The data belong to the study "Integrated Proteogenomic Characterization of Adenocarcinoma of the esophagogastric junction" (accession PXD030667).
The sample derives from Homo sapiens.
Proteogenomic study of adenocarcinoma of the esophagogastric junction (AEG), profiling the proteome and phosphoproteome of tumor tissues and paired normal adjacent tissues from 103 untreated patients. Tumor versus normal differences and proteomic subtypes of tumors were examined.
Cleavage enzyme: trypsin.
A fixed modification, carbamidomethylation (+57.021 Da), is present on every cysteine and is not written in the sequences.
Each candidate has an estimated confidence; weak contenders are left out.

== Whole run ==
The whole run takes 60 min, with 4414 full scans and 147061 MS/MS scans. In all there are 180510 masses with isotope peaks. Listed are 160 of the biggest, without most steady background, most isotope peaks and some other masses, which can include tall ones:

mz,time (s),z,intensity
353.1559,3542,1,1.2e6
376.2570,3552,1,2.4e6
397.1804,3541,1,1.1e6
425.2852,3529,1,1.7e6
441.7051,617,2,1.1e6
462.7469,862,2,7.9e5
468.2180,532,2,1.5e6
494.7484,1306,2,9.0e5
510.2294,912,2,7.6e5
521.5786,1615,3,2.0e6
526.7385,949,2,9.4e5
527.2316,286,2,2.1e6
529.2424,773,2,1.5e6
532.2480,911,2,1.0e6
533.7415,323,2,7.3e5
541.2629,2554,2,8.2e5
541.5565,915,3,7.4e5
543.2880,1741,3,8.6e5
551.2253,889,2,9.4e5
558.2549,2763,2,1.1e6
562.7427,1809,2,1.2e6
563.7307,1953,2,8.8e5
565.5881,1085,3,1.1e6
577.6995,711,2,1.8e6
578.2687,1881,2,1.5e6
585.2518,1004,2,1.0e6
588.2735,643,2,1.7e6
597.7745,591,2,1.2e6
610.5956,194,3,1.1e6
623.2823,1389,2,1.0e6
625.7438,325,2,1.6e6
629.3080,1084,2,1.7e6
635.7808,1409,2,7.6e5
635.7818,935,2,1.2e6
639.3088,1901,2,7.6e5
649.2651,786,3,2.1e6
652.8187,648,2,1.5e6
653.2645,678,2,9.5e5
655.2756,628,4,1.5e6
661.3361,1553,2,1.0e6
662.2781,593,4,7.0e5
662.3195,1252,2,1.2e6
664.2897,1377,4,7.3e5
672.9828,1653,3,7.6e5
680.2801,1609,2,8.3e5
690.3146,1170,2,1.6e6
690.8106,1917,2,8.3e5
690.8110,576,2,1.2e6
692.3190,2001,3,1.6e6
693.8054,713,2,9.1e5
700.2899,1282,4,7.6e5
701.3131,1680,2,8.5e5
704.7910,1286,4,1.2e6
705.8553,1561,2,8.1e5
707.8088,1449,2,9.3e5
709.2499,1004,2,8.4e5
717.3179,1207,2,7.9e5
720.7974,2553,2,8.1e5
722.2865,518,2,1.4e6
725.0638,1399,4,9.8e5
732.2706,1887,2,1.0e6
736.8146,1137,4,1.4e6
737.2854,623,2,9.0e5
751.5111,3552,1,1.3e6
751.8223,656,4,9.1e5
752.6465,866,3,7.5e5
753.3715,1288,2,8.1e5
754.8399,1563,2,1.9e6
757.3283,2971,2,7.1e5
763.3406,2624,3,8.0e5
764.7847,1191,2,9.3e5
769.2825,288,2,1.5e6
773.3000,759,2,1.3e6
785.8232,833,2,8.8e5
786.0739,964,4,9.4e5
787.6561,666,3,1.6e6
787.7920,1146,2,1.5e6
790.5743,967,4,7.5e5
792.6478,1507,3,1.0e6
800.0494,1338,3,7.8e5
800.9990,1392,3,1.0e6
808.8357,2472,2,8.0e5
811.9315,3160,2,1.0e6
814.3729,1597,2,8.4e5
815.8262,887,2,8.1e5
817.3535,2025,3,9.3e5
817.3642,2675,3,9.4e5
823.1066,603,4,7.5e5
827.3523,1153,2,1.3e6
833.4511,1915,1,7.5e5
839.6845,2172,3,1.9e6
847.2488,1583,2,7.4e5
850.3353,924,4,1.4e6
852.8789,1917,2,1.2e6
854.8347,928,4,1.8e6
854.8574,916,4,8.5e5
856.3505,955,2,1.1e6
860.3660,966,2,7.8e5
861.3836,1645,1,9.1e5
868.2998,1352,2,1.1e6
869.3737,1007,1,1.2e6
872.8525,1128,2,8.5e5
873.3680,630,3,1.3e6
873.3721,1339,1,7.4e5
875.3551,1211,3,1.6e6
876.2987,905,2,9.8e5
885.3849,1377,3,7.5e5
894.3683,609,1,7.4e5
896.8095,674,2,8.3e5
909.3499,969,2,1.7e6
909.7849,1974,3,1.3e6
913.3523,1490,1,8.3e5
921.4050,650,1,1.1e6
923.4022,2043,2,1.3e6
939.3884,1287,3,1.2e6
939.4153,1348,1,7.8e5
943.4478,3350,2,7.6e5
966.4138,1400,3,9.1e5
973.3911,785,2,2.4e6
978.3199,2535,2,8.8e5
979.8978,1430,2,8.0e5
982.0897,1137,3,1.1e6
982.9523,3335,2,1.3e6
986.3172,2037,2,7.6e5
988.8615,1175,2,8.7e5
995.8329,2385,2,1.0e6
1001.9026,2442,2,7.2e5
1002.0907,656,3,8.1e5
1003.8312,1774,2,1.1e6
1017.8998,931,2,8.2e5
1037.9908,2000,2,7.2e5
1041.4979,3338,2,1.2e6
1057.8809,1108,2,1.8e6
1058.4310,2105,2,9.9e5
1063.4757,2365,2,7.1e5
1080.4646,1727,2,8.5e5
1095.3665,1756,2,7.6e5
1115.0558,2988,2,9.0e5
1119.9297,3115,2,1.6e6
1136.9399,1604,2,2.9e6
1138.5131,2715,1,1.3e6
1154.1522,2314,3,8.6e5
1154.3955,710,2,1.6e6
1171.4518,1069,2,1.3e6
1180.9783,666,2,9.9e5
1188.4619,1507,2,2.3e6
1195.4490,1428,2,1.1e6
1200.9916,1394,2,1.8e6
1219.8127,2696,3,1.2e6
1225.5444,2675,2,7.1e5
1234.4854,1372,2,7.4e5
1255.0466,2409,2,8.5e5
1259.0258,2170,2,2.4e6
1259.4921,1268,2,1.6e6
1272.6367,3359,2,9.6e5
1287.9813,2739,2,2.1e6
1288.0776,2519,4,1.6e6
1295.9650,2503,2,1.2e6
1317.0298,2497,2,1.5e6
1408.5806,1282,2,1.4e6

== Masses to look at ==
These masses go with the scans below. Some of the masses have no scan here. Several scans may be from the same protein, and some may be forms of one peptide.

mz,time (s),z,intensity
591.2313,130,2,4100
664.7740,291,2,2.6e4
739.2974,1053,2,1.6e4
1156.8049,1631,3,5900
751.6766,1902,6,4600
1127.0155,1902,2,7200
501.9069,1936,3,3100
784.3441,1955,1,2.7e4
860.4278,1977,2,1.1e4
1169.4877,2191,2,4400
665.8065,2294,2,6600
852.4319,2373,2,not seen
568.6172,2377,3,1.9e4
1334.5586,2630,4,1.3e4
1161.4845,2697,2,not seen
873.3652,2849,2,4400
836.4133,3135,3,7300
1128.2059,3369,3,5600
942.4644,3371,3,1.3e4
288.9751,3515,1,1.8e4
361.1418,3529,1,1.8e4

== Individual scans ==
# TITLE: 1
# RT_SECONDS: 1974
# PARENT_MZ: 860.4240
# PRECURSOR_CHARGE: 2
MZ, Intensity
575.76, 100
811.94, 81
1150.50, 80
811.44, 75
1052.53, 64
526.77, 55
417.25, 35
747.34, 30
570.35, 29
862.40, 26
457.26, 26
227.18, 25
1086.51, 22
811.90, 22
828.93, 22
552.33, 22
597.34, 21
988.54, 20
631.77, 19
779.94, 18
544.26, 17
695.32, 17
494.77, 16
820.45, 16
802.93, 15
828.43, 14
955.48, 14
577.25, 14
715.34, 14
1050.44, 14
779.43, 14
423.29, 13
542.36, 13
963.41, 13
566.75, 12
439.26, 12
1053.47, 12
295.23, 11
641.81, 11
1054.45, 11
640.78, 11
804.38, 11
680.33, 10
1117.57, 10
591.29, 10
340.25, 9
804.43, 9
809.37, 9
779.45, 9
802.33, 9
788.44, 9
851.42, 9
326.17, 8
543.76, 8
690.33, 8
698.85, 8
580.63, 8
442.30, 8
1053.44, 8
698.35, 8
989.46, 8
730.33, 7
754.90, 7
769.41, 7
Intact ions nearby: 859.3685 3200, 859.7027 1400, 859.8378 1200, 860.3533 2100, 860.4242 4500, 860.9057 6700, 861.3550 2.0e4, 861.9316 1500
Putative peptide: ILLTEPPM[Oxidation]NPT[Phospho]KNR - 0.99
Source protein: Actin-related protein 2 (ACTR2, P61160)
Explained peaks:
417.25 y3
695.32 y5
809.37 y6
1053.44 y8
1150.50 y9
575.76 y9^2
747.34 y12^2
227.18 b2
340.25 b3
570.35 b5
597.34 y5-H3PO4
955.48 y8-H3PO4
1052.53 y9-H3PO4
1086.51 y9-CH4SO
526.77 y9-H3PO4^2
566.75 y9-H2O^2
591.29 y10-H3PO4^2
631.77 y10-NH3^2
641.81 y11-H3PO4^2
698.35 y12-H3PO4^2
715.34 y12-CH4SO^2
754.90 y13-H3PO4^2
423.29 b4-H2O
552.33 b5-H2O
811.44 parent-H3PO4^2
851.42 parent-H2O^2
457.26 internal-LLTE
698.85 y12-H3PO4^2 13C
811.94 parent-H3PO4^2 13C

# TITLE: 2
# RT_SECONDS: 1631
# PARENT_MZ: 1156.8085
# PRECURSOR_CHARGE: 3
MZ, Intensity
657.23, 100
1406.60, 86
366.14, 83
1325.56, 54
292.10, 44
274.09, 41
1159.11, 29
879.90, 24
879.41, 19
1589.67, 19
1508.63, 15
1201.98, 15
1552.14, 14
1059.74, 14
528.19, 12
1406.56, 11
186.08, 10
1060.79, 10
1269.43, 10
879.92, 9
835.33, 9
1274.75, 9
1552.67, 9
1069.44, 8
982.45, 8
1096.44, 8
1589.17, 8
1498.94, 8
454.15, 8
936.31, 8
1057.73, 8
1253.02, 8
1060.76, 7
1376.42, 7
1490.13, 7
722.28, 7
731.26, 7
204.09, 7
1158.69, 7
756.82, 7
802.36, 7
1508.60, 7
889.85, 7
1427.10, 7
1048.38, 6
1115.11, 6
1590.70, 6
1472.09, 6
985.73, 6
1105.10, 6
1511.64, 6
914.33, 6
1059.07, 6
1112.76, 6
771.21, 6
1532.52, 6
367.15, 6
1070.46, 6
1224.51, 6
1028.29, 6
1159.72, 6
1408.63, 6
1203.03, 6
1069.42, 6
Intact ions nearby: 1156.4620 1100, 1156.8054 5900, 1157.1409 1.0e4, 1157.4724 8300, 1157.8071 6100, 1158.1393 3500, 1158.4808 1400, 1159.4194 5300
Putative peptide: unassigned

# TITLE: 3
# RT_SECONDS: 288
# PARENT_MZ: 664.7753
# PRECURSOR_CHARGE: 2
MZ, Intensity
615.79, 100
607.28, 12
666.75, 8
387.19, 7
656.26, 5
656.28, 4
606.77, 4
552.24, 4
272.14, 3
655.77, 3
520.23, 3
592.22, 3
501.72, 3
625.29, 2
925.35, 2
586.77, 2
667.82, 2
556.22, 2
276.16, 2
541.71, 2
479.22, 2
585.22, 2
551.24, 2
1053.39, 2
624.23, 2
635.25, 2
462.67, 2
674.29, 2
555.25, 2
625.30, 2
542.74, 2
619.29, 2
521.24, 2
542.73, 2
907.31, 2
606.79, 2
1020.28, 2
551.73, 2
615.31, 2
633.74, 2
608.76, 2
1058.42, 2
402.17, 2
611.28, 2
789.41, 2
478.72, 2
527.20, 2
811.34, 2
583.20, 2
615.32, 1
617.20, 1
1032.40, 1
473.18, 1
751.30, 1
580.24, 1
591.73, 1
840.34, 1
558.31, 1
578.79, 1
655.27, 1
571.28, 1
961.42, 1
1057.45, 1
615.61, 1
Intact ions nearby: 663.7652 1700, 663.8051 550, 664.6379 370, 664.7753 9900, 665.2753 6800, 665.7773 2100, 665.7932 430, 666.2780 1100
Putative peptide: RDS[Phospho]RDVDEEK - 0.99
Source protein: Ankyrin-1 (ANK1, P16157)
Explained peaks:
276.16 y2
520.23 y4
619.29 y5
272.14 b2
527.20 b8^2
591.73 b9^2
615.79 parent-H3PO4^2
655.77 parent-H2O^2
656.26 parent-NH3^2

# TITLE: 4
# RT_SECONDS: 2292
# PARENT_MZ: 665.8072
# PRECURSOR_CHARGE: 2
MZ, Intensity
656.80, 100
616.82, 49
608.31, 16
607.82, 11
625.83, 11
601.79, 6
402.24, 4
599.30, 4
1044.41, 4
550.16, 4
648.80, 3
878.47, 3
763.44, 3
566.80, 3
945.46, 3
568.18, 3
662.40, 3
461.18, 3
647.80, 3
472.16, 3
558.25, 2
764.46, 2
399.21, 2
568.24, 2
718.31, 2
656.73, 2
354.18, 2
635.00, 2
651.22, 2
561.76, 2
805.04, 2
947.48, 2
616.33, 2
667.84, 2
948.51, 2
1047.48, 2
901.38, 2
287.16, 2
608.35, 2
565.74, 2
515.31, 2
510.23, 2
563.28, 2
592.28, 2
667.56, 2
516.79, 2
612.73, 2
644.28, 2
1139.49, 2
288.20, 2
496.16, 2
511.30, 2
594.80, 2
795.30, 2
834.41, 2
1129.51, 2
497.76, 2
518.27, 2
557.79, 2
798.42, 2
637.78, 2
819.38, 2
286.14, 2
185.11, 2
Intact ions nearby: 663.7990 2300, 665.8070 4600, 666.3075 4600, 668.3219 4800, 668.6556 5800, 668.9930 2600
Putative peptide: ERS[Phospho]DTFINLR - 0.99
Source protein: Calpain-2 catalytic subunit (CAPN2, P17655)
Explained peaks:
288.20 y2
402.24 y3
662.40 y5
763.44 y6
878.47 y7
568.18 b4
947.48 y8-H3PO4
592.28 y9-H2O^2
550.16 b4-H2O
651.22 b5-H2O
718.31 b6-H3PO4
1139.49 b9-NH3
616.82 parent-H3PO4^2
656.80 parent-H2O^2

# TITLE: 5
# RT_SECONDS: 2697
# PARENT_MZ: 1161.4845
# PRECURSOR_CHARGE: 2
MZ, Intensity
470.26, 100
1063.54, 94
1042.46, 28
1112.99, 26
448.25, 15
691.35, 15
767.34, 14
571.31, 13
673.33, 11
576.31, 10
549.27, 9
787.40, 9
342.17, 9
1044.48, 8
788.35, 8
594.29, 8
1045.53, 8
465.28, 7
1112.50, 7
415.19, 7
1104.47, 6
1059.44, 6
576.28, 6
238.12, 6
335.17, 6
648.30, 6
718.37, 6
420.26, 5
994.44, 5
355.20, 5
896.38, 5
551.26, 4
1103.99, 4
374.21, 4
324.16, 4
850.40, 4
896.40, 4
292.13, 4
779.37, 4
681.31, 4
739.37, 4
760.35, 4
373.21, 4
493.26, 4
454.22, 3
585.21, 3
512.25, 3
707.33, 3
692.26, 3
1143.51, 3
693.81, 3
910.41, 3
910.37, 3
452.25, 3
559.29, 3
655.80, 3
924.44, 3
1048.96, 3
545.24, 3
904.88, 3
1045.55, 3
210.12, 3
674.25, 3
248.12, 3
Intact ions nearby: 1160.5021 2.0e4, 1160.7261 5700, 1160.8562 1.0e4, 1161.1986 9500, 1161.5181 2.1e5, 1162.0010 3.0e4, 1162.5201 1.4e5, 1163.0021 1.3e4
Putative peptide: AS[Phospho]PPLQDSASQTYESMCLEK - 0.98
Source protein: Transcription regulator protein BACH1 (BACH1, O14867)
Explained peaks:
549.27 y4
767.34 y6
896.38 y7
1059.44 y8
1042.46 y18^2
238.12 b3-H3PO4
335.17 b4-H3PO4
448.25 b5-H3PO4
576.31 b6-H3PO4
1112.50 parent-H3PO4^2
454.22 internal-PLQD

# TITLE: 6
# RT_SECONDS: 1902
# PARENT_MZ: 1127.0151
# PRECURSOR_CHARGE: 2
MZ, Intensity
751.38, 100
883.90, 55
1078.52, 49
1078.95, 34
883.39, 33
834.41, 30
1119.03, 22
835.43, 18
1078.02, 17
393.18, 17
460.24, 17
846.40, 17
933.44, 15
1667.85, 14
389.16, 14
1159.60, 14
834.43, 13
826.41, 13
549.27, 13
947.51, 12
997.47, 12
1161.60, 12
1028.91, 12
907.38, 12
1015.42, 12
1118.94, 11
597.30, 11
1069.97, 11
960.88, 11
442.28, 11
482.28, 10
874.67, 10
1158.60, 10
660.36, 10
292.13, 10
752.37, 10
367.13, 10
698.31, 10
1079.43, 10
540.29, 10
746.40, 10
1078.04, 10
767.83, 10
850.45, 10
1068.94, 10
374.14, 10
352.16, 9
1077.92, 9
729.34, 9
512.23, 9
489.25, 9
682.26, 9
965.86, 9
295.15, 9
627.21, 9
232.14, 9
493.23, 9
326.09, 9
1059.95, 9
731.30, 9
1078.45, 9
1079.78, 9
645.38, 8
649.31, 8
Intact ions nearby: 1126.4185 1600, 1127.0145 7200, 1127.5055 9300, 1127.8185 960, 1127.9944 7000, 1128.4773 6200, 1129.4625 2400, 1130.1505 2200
Putative peptide: ATSEVPGSQAS[Phospho]PNPVPGDGLHR - 0.85 / other - 0.15
Source protein: Target of EGR1 protein 1 (TOE1, Q96GM8)
Explained peaks:
482.28 y4
597.30 y5
751.38 y7
850.45 y8
947.51 y9
1158.60 y11
883.39 y17^2
997.47 y19^2
389.16 b4
729.34 b8
295.15 y2-NH3
1667.85 y17-H3PO4
834.41 y17-H3PO4^2
1078.02 parent-H3PO4^2
1159.60 y11 13C

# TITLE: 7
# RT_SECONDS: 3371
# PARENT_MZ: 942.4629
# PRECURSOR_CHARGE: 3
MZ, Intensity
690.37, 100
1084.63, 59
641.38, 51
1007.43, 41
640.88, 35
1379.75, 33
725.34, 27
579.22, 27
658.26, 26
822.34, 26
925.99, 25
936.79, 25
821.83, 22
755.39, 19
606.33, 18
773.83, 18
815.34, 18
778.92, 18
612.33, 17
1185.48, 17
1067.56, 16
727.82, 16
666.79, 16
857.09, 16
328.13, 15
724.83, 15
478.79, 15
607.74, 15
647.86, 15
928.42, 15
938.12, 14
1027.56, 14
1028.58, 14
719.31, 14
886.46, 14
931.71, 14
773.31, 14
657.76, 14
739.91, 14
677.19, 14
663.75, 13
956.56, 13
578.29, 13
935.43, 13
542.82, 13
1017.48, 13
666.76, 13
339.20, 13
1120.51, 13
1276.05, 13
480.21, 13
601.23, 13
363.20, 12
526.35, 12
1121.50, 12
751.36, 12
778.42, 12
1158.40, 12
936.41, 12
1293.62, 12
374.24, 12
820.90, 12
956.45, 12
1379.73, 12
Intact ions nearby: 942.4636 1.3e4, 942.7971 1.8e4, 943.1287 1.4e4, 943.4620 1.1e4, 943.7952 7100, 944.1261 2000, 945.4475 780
Putative peptide: not identified

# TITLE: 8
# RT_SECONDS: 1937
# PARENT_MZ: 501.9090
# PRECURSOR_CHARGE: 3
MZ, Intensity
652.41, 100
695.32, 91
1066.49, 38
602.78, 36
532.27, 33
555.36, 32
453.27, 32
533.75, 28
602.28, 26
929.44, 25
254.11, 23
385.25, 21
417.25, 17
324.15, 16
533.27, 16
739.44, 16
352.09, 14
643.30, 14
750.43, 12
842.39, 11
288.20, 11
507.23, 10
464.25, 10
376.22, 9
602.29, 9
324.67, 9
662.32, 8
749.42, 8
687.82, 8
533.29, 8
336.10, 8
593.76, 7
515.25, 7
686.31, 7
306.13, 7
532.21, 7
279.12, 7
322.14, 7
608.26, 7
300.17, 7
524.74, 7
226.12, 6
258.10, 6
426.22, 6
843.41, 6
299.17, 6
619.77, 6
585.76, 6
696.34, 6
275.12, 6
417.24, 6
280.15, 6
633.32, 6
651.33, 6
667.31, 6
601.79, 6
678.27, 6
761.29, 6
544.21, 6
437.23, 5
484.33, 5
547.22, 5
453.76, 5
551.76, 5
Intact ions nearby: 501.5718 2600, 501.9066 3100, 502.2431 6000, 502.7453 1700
Putative peptide: unassigned

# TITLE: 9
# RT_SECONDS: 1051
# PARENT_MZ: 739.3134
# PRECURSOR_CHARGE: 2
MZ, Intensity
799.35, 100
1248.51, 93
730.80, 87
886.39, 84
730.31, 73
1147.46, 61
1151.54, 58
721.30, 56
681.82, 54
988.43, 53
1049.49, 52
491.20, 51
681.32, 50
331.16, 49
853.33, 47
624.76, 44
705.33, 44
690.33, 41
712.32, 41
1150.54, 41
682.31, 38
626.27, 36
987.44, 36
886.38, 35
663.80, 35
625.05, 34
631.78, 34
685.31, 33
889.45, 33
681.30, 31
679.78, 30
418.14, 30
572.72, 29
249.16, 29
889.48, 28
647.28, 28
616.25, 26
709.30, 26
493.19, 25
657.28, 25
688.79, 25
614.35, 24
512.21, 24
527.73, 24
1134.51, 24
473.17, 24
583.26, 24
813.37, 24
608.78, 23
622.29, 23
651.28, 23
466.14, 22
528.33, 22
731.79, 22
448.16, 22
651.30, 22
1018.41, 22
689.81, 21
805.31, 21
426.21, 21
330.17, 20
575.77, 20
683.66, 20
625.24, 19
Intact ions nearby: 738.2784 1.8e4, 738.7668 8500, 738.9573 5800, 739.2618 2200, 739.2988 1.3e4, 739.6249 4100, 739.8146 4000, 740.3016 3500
Putative peptide: TQTCTSSSLS[Phospho]PTK - 0.85 / TQTCTSSSLSPT[Phospho]K - 0.10
The fragments leave the site open.
Source protein: E3 ubiquitin-protein ligase TRIM8 (TRIM8, Q9BZR9)
Explained peaks (top candidate):
512.21 y4
712.32 y6
799.35 y7
886.39 y8
987.44 y9
1147.46 y10
1248.51 y11
624.76 y11^2
688.79 y12^2
331.16 b3
491.20 b4
853.33 b8
614.35 y6-H3PO4
889.45 y9-H3PO4
1049.49 y10-H3PO4
1150.54 y11-H3PO4
575.77 y11-H3PO4^2
616.25 y11-NH3^2
679.78 y12-H2O^2
690.33 parent-H3PO4^2
730.31 parent-H2O^2
730.80 parent-NH3^2

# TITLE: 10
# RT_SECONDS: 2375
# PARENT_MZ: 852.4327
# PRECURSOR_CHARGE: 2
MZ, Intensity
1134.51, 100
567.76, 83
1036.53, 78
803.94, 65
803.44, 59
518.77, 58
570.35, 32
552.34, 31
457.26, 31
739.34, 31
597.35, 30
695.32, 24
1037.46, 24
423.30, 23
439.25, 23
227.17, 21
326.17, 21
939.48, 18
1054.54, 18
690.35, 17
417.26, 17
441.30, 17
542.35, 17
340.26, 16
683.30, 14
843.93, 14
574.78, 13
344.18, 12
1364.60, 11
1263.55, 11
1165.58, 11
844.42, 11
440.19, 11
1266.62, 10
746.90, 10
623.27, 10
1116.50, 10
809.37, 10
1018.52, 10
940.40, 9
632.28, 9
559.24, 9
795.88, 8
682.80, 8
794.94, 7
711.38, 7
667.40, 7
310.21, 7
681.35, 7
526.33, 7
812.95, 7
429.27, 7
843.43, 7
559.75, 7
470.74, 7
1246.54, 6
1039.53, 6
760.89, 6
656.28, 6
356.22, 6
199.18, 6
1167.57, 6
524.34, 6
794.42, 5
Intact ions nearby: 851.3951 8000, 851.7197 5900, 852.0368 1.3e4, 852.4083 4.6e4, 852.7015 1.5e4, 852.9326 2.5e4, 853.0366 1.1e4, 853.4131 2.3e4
Relative to scan 1, the neutral mass is about 15.98 Da lighter. The peaks in common include scan 1's b2, b3, b5, y3, y5 and y6. Shifted by that mass, divided by the ion's charge: that scan's y8 to 1037.46, y9 to 1134.51, y9^2 to 567.76, y12^2 to 739.34.
Putative peptide: ILLTEPPMNPT[Phospho]KNR - 0.99
Source protein: Actin-related protein 2 (ACTR2, P61160)
Explained peaks:
417.26 y3
695.32 y5
809.37 y6
940.40 y7
1037.46 y8
1134.51 y9
567.76 y9^2
1263.55 y10
632.28 y10^2
1364.60 y11
682.80 y11^2
739.34 y12^2
795.88 y13^2
227.17 b2
340.26 b3
441.30 b4
570.35 b5
667.40 b6
597.35 y5-H3PO4
711.38 y6-H3PO4
939.48 y8-H3PO4
1036.53 y9-H3PO4
1116.50 y9-H2O
518.77 y9-H3PO4^2
559.24 y9-NH3^2
1165.58 y10-H3PO4
1246.54 y10-NH3
623.27 y10-H2O^2
1266.62 y11-H3PO4
690.35 y12-H3PO4^2
746.90 y13-H3PO4^2
423.30 b4-H2O
552.34 b5-H2O
199.18 a2
542.35 a5
803.44 parent-H3PO4^2
843.43 parent-H2O^2
843.93 parent-NH3^2
326.17 internal-LTE-H2O
344.18 internal-LTE
440.19 internal-PPMN
457.26 internal-LLTE
683.30 y11^2 13C
803.94 parent-H3PO4^2 13C

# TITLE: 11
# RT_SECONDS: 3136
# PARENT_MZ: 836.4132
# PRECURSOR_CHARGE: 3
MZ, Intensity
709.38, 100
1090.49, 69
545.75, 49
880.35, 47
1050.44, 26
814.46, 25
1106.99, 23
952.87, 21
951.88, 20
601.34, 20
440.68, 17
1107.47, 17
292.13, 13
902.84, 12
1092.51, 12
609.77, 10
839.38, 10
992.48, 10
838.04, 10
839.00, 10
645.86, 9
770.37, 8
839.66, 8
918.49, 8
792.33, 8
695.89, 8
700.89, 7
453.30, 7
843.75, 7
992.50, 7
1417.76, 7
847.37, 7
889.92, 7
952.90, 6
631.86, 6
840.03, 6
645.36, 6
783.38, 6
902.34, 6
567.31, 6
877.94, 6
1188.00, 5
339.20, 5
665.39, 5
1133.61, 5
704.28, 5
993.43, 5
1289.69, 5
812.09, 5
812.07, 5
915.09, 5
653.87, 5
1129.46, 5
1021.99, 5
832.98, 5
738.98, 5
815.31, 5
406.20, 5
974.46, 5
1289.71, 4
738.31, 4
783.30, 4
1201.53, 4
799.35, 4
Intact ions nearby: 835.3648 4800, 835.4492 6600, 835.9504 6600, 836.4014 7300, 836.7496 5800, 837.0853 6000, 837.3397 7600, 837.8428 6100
Putative peptide: SKPDPEVGPLLGVQPLPGS[Phospho]PTADR - 0.80 / SKPDPEVGPLLGVQPLPGSPT[Phospho]ADR - 0.10
The fragments leave the site open.
Source protein: Zinc finger and BTB domain-containing protein 3 (ZBTB3, Q9H5J0)
Explained peaks (top candidate):
783.30 y7
880.35 y8
440.68 y8^2
993.43 y9
1090.49 y10
545.75 y10^2
609.77 y11^2
877.94 y17^2
1133.61 b11
567.31 b11^2
1289.71 b13
645.36 b13^2
1417.76 b14
709.38 b14^2
814.46 b16^2
992.50 y10-H3PO4
1201.53 y11-NH3
700.89 b14-NH3^2
339.20 internal-QPL
645.86 b13^2 13C

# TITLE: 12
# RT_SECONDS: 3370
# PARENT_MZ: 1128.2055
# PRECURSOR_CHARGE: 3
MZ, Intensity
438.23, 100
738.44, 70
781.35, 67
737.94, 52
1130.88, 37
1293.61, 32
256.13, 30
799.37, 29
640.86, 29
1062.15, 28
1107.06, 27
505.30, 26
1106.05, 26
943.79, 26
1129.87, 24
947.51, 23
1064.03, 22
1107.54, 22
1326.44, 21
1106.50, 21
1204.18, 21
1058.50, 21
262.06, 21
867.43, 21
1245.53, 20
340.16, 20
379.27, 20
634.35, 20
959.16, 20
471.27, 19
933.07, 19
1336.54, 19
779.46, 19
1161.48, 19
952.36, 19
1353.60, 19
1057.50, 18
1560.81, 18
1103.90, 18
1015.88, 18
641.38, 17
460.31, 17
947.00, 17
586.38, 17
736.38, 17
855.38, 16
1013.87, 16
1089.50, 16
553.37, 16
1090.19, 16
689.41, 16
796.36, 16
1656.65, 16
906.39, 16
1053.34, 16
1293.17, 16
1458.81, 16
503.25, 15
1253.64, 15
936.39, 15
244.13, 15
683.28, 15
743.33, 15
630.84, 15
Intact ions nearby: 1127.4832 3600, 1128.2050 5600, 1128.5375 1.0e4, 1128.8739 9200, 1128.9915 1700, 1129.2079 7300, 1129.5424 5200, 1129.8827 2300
Putative peptide: S[Phospho]PPM[Oxidation]ELQPPVSPQQSECNPVGALQELVVQK - 0.50 / SPPM[Oxidation]ELQPPVS[Phospho]PQQSECNPVGALQELVVQK - 0.10 / other - 0.40
The fragments leave the site open.
Source protein: RISC-loading complex subunit TARBP2 (TARBP2, Q15633), if the peptide is right
Explained peaks (top candidate):
586.38 y5
1106.05 y20^2
505.30 y9-H2O^2
781.35 b7-H3PO4

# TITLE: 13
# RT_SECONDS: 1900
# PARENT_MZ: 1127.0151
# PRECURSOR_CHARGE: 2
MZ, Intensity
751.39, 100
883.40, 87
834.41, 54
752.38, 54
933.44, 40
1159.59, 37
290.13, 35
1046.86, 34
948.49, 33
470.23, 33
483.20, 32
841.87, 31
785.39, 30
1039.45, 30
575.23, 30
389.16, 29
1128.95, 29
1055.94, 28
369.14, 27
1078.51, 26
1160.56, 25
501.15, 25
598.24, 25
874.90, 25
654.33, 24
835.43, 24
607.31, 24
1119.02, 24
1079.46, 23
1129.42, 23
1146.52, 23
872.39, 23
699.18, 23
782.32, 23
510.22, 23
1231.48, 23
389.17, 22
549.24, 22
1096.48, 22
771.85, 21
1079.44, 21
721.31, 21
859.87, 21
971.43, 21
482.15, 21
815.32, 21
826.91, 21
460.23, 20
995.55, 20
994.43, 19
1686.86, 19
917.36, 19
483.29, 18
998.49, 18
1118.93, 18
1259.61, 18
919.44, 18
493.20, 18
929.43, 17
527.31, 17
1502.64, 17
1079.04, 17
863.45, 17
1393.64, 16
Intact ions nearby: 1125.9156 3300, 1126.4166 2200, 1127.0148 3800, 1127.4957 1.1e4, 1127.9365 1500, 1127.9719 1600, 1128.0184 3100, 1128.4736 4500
Putative peptide: ATSEVPGSQAS[Phospho]PNPVPGDGLHR - 0.55 / ATSEVPGS[Phospho]QASPNPVPGDGLHR - 0.05 / other - 0.40
The fragments leave the site open.
Source protein: Target of EGR1 protein 1 (TOE1, Q96GM8), if the peptide is right
Explained peaks (top candidate):
654.33 y6
883.40 y17^2
389.16 b4
1502.64 b15
834.41 y17-H3PO4^2
470.23 b5-H2O

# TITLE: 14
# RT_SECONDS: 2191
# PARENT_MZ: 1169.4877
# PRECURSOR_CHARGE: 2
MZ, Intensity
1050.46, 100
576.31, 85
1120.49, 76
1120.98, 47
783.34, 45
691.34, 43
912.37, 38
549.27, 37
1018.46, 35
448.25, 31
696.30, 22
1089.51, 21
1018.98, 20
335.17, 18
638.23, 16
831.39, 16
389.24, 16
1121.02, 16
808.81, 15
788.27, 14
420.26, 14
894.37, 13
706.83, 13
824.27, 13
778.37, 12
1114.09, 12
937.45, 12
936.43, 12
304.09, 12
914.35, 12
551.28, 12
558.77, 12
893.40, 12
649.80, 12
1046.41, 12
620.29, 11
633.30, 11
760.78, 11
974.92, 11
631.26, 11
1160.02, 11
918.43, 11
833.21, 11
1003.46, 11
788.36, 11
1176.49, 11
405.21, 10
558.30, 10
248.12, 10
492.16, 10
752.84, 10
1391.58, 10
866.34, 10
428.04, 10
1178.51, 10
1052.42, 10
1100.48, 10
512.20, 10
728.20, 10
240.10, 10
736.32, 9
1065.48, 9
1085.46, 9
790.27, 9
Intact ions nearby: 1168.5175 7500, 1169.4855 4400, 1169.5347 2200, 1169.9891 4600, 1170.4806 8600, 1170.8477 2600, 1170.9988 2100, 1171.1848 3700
Against scan 5, this peptide measures about 16.01 Da heavier. The peaks in common include that scan's y4. Shifted by that mass, divided by the ion's charge: that scan's y6 to 783.34, y7 to 912.37, y18^2 to 1050.46.
Putative peptide: AS[Phospho]PPLQDSASQTYESM[Oxidation]CLEK - 0.98
Source protein: Transcription regulator protein BACH1 (BACH1, O14867)
Explained peaks:
389.24 y3
549.27 y4
696.30 y5
783.34 y6
912.37 y7
1176.49 y9
1391.58 y11
1050.46 y18^2
894.37 y7-H2O
1018.46 y18-CH4SO^2
335.17 b4-H3PO4
448.25 b5-H3PO4
576.31 b6-H3PO4
691.34 b7-H3PO4
778.37 b8-H3PO4
936.43 b10-H3PO4
1120.49 parent-H3PO4^2
551.28 internal-PPLQD
937.45 b10-H3PO4 13C

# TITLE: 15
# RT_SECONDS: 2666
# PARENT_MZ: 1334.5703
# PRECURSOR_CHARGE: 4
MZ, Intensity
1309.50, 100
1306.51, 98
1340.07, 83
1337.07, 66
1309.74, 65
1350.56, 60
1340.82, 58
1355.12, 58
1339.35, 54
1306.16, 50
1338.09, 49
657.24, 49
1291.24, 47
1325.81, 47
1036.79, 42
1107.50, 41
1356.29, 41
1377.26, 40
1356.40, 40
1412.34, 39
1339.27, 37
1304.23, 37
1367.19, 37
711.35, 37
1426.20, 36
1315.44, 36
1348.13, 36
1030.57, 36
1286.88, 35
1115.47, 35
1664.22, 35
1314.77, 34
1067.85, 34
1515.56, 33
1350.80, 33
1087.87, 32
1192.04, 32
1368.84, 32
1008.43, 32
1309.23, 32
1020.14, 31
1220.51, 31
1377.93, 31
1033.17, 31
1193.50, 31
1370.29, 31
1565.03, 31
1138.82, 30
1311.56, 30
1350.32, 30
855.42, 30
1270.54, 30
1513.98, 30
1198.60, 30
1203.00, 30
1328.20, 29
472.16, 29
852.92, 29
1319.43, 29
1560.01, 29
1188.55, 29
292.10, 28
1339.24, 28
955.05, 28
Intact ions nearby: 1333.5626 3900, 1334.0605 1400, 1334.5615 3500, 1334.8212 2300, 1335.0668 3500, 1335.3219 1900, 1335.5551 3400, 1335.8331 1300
Putative peptide: unassigned

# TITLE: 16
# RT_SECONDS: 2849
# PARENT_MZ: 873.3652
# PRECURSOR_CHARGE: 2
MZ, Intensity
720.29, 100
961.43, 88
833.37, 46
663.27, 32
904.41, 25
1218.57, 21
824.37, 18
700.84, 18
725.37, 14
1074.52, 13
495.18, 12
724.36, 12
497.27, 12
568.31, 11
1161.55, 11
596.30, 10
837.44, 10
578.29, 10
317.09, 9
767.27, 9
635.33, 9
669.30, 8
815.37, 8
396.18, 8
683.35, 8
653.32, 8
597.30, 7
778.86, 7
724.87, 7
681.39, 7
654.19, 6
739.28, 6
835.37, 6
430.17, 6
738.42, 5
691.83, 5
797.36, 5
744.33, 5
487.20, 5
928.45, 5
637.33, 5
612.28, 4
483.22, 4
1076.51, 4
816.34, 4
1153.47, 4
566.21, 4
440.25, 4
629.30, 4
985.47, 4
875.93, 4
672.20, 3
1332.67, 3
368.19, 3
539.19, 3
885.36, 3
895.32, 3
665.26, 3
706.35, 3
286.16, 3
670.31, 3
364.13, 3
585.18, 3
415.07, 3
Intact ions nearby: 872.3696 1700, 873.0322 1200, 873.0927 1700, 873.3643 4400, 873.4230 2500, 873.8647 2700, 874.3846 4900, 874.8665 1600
Putative peptide: SCS[Phospho]LGSLGALGPACCR - 0.95 / S[Phospho]CSLGSLGALGPACCR - 0.05
The fragments leave the site open.
Source protein: RISC-loading complex subunit TARBP2 (TARBP2, Q15633)
Explained peaks (top candidate):
495.18 y3
663.27 y5
720.29 y6
833.37 y7
904.41 y8
961.43 y9
1074.52 y10
1161.55 y11
1218.57 y12
415.07 b3
585.18 b5
672.20 b6
816.34 y7-NH3
700.84 y14-H3PO4^2
317.09 b3-H3PO4
430.17 b4-H3PO4
487.20 b5-H3PO4
654.19 b6-H2O
767.27 b7-H2O
744.33 b8-H3PO4
815.37 b9-H3PO4
928.45 b10-H3PO4
985.47 b11-H3PO4
824.37 parent-H3PO4^2

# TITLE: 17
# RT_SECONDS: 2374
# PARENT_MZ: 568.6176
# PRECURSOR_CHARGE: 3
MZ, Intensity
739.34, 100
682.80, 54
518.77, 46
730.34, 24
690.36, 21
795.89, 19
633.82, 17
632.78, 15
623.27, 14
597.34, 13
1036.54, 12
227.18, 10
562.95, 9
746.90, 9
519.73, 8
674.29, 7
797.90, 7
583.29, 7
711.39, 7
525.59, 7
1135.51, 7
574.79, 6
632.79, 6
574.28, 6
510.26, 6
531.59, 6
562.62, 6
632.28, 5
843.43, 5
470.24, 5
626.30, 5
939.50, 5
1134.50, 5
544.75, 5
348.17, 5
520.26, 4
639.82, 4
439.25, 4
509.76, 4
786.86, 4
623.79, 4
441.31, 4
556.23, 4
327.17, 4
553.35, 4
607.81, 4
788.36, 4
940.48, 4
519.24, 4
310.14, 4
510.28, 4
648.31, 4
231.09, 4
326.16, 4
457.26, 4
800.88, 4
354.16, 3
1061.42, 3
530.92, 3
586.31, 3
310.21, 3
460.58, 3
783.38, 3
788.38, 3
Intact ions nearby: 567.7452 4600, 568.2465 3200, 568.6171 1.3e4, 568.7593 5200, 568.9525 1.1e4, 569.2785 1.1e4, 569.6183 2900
The same neutral mass as scan 10, in a different charge state and at about the same time. Recurring here: scan 10's b2, b4, y9, y10^2, y11^2, y12^2 and y13^2.
Putative peptide: ILLTEPPMNPT[Phospho]KNR - 0.99
Source protein: Actin-related protein 2 (ACTR2, P61160)
Explained peaks:
348.17 y5^2
519.24 y8^2
1134.50 y9
632.28 y10^2
682.80 y11^2
739.34 y12^2
795.89 y13^2
227.18 b2
441.31 b4
597.34 y5-H3PO4
711.39 y6-H3PO4
470.24 y8-H3PO4^2
1036.54 y9-H3PO4
518.77 y9-H3PO4^2
583.29 y10-H3PO4^2
623.27 y10-H2O^2
633.82 y11-H3PO4^2
674.29 y11-NH3^2
690.36 y12-H3PO4^2
730.34 y12-H2O^2
746.90 y13-H3PO4^2
562.62 parent-H2O^3
562.95 parent-NH3^3
1135.51 y9 13C

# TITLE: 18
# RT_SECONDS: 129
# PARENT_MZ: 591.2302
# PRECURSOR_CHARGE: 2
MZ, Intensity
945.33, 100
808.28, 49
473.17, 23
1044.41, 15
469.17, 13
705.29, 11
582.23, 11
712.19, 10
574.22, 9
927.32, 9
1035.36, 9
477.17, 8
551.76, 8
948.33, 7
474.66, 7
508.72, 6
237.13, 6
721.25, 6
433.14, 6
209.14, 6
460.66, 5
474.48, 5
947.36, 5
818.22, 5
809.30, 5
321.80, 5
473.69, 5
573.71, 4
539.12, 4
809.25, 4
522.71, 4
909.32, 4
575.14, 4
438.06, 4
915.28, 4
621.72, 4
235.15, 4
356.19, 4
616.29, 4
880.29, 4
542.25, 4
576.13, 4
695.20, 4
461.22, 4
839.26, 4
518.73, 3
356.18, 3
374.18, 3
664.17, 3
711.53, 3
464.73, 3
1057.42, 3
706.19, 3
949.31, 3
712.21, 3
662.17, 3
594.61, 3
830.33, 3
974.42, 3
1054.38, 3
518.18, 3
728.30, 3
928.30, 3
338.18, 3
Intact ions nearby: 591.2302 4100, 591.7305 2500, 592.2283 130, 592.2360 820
Putative peptide: HVHSEDY[Phospho]SK - 0.99
Source protein: CD82 antigen (CD82, P27701)
Explained peaks:
477.17 y3
721.25 y5
808.28 y6
945.33 y7
473.17 y7^2
1044.41 y8
522.71 y8^2
237.13 b2
461.22 b4
705.29 b6
948.33 b7
474.66 b7^2
1035.36 b8
518.18 b8^2
927.32 y7-H2O
928.30 y7-NH3
356.18 b3-H2O
209.14 a2
542.25 parent-H3PO4^2
582.23 parent-H2O^2
469.17 internal-HSED
575.14 internal-SEDY[Phospho]

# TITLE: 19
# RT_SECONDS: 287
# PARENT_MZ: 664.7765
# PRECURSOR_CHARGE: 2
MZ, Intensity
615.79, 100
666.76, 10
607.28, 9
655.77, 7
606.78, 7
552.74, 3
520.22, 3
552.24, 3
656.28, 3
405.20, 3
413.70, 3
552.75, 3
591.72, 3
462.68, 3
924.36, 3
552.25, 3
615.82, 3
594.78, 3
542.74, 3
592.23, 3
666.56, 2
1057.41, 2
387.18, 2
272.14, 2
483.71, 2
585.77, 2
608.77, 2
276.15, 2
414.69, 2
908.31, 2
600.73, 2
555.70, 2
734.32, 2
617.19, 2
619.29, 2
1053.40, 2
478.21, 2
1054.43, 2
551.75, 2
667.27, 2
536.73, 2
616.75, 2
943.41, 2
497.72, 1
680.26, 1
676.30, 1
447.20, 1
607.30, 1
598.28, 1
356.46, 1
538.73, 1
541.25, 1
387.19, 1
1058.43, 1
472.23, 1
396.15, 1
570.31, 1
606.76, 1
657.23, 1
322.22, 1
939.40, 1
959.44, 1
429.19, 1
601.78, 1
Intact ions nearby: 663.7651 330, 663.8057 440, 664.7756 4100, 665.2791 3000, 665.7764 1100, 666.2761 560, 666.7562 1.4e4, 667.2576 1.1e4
Same precursor as scan 3 and at about the same time. The peaks in common include that scan's b2, b9^2, y2, y4 and y5.
Putative peptide: RDS[Phospho]RDVDEEK - 0.99
Source protein: Ankyrin-1 (ANK1, P16157)
Explained peaks:
276.15 y2
405.20 y3
520.22 y4
619.29 y5
734.32 y6
1057.41 y8
272.14 b2
924.36 b7
462.68 b7^2
1053.40 b8
591.72 b9^2
387.18 y3-H2O
959.44 y8-H3PO4
413.70 b7-H3PO4^2
478.21 b8-H3PO4^2
542.74 b9-H3PO4^2
615.79 parent-H3PO4^2
655.77 parent-H2O^2

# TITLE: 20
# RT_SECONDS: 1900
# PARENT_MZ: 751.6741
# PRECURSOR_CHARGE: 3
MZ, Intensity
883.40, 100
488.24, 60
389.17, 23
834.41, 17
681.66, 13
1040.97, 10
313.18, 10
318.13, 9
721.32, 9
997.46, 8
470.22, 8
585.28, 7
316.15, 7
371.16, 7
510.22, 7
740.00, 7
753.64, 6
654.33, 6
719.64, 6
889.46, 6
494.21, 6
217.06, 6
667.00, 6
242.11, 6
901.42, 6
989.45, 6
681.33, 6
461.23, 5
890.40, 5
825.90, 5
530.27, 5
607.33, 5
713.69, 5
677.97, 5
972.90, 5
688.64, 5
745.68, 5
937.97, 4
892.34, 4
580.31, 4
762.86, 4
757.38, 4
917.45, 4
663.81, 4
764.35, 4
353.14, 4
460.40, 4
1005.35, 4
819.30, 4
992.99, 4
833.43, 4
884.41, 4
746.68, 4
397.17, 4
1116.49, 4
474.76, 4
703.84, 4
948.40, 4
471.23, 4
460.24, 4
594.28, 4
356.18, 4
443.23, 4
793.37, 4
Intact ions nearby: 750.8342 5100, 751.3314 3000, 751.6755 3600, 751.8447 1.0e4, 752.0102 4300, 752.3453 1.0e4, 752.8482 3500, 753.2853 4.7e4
The same neutral mass as scan 6, at another charge and at about the same time. Shared peaks include that scan's b4, y17^2 and y19^2.
Putative peptide: ATSEVPGSQAS[Phospho]PNPVPGDGLHR - 0.90
Source protein: Target of EGR1 protein 1 (TOE1, Q96GM8)
Explained peaks:
654.33 y6
762.86 y14^2
883.40 y17^2
997.46 y19^2
1040.97 y20^2
389.17 b4
488.24 b5
585.28 b6
833.43 y8-NH3
757.38 y15-H3PO4^2
834.41 y17-H3PO4^2
242.11 b3-H2O
371.16 b4-H2O
470.22 b5-H2O
745.68 parent-H2O^3
318.13 internal-TSE

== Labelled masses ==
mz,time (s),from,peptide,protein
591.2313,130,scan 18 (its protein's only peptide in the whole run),HVHSEDY[Phospho]SK,CD82 (rests on one peptide)
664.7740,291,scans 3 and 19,RDS[Phospho]RDVDEEK,ANK1
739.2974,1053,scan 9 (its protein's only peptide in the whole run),TQTCTSSSLS[Phospho]PTK (site uncertain),TRIM8 (rests on one peptide)
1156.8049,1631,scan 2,unknown,-
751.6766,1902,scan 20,ATSEVPGSQAS[Phospho]PNPVPGDGLHR,TOE1
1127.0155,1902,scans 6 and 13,ATSEVPGSQAS[Phospho]PNPVPGDGLHR,TOE1
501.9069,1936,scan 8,unknown,-
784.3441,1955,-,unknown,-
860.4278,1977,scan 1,ILLTEPPM[Oxidation]NPT[Phospho]KNR,ACTR2
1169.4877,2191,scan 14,AS[Phospho]PPLQDSASQTYESM[Oxidation]CLEK,BACH1
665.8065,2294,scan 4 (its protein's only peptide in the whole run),ERS[Phospho]DTFINLR,CAPN2 (rests on one peptide)
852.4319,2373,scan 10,ILLTEPPMNPT[Phospho]KNR,ACTR2
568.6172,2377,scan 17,ILLTEPPMNPT[Phospho]KNR,ACTR2
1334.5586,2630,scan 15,unknown,-
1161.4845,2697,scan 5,AS[Phospho]PPLQDSASQTYESMCLEK,BACH1
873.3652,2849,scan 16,SCS[Phospho]LGSLGALGPACCR (site uncertain),TARBP2
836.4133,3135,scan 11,SKPDPEVGPLLGVQPLPGS[Phospho]PTADR (site uncertain),ZBTB3
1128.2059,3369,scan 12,S[Phospho]PPM[Oxidation]ELQPPVSPQQSECNPVGALQELVVQK (only a guess),"TARBP2, if the peptide is right"
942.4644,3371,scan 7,unknown,-
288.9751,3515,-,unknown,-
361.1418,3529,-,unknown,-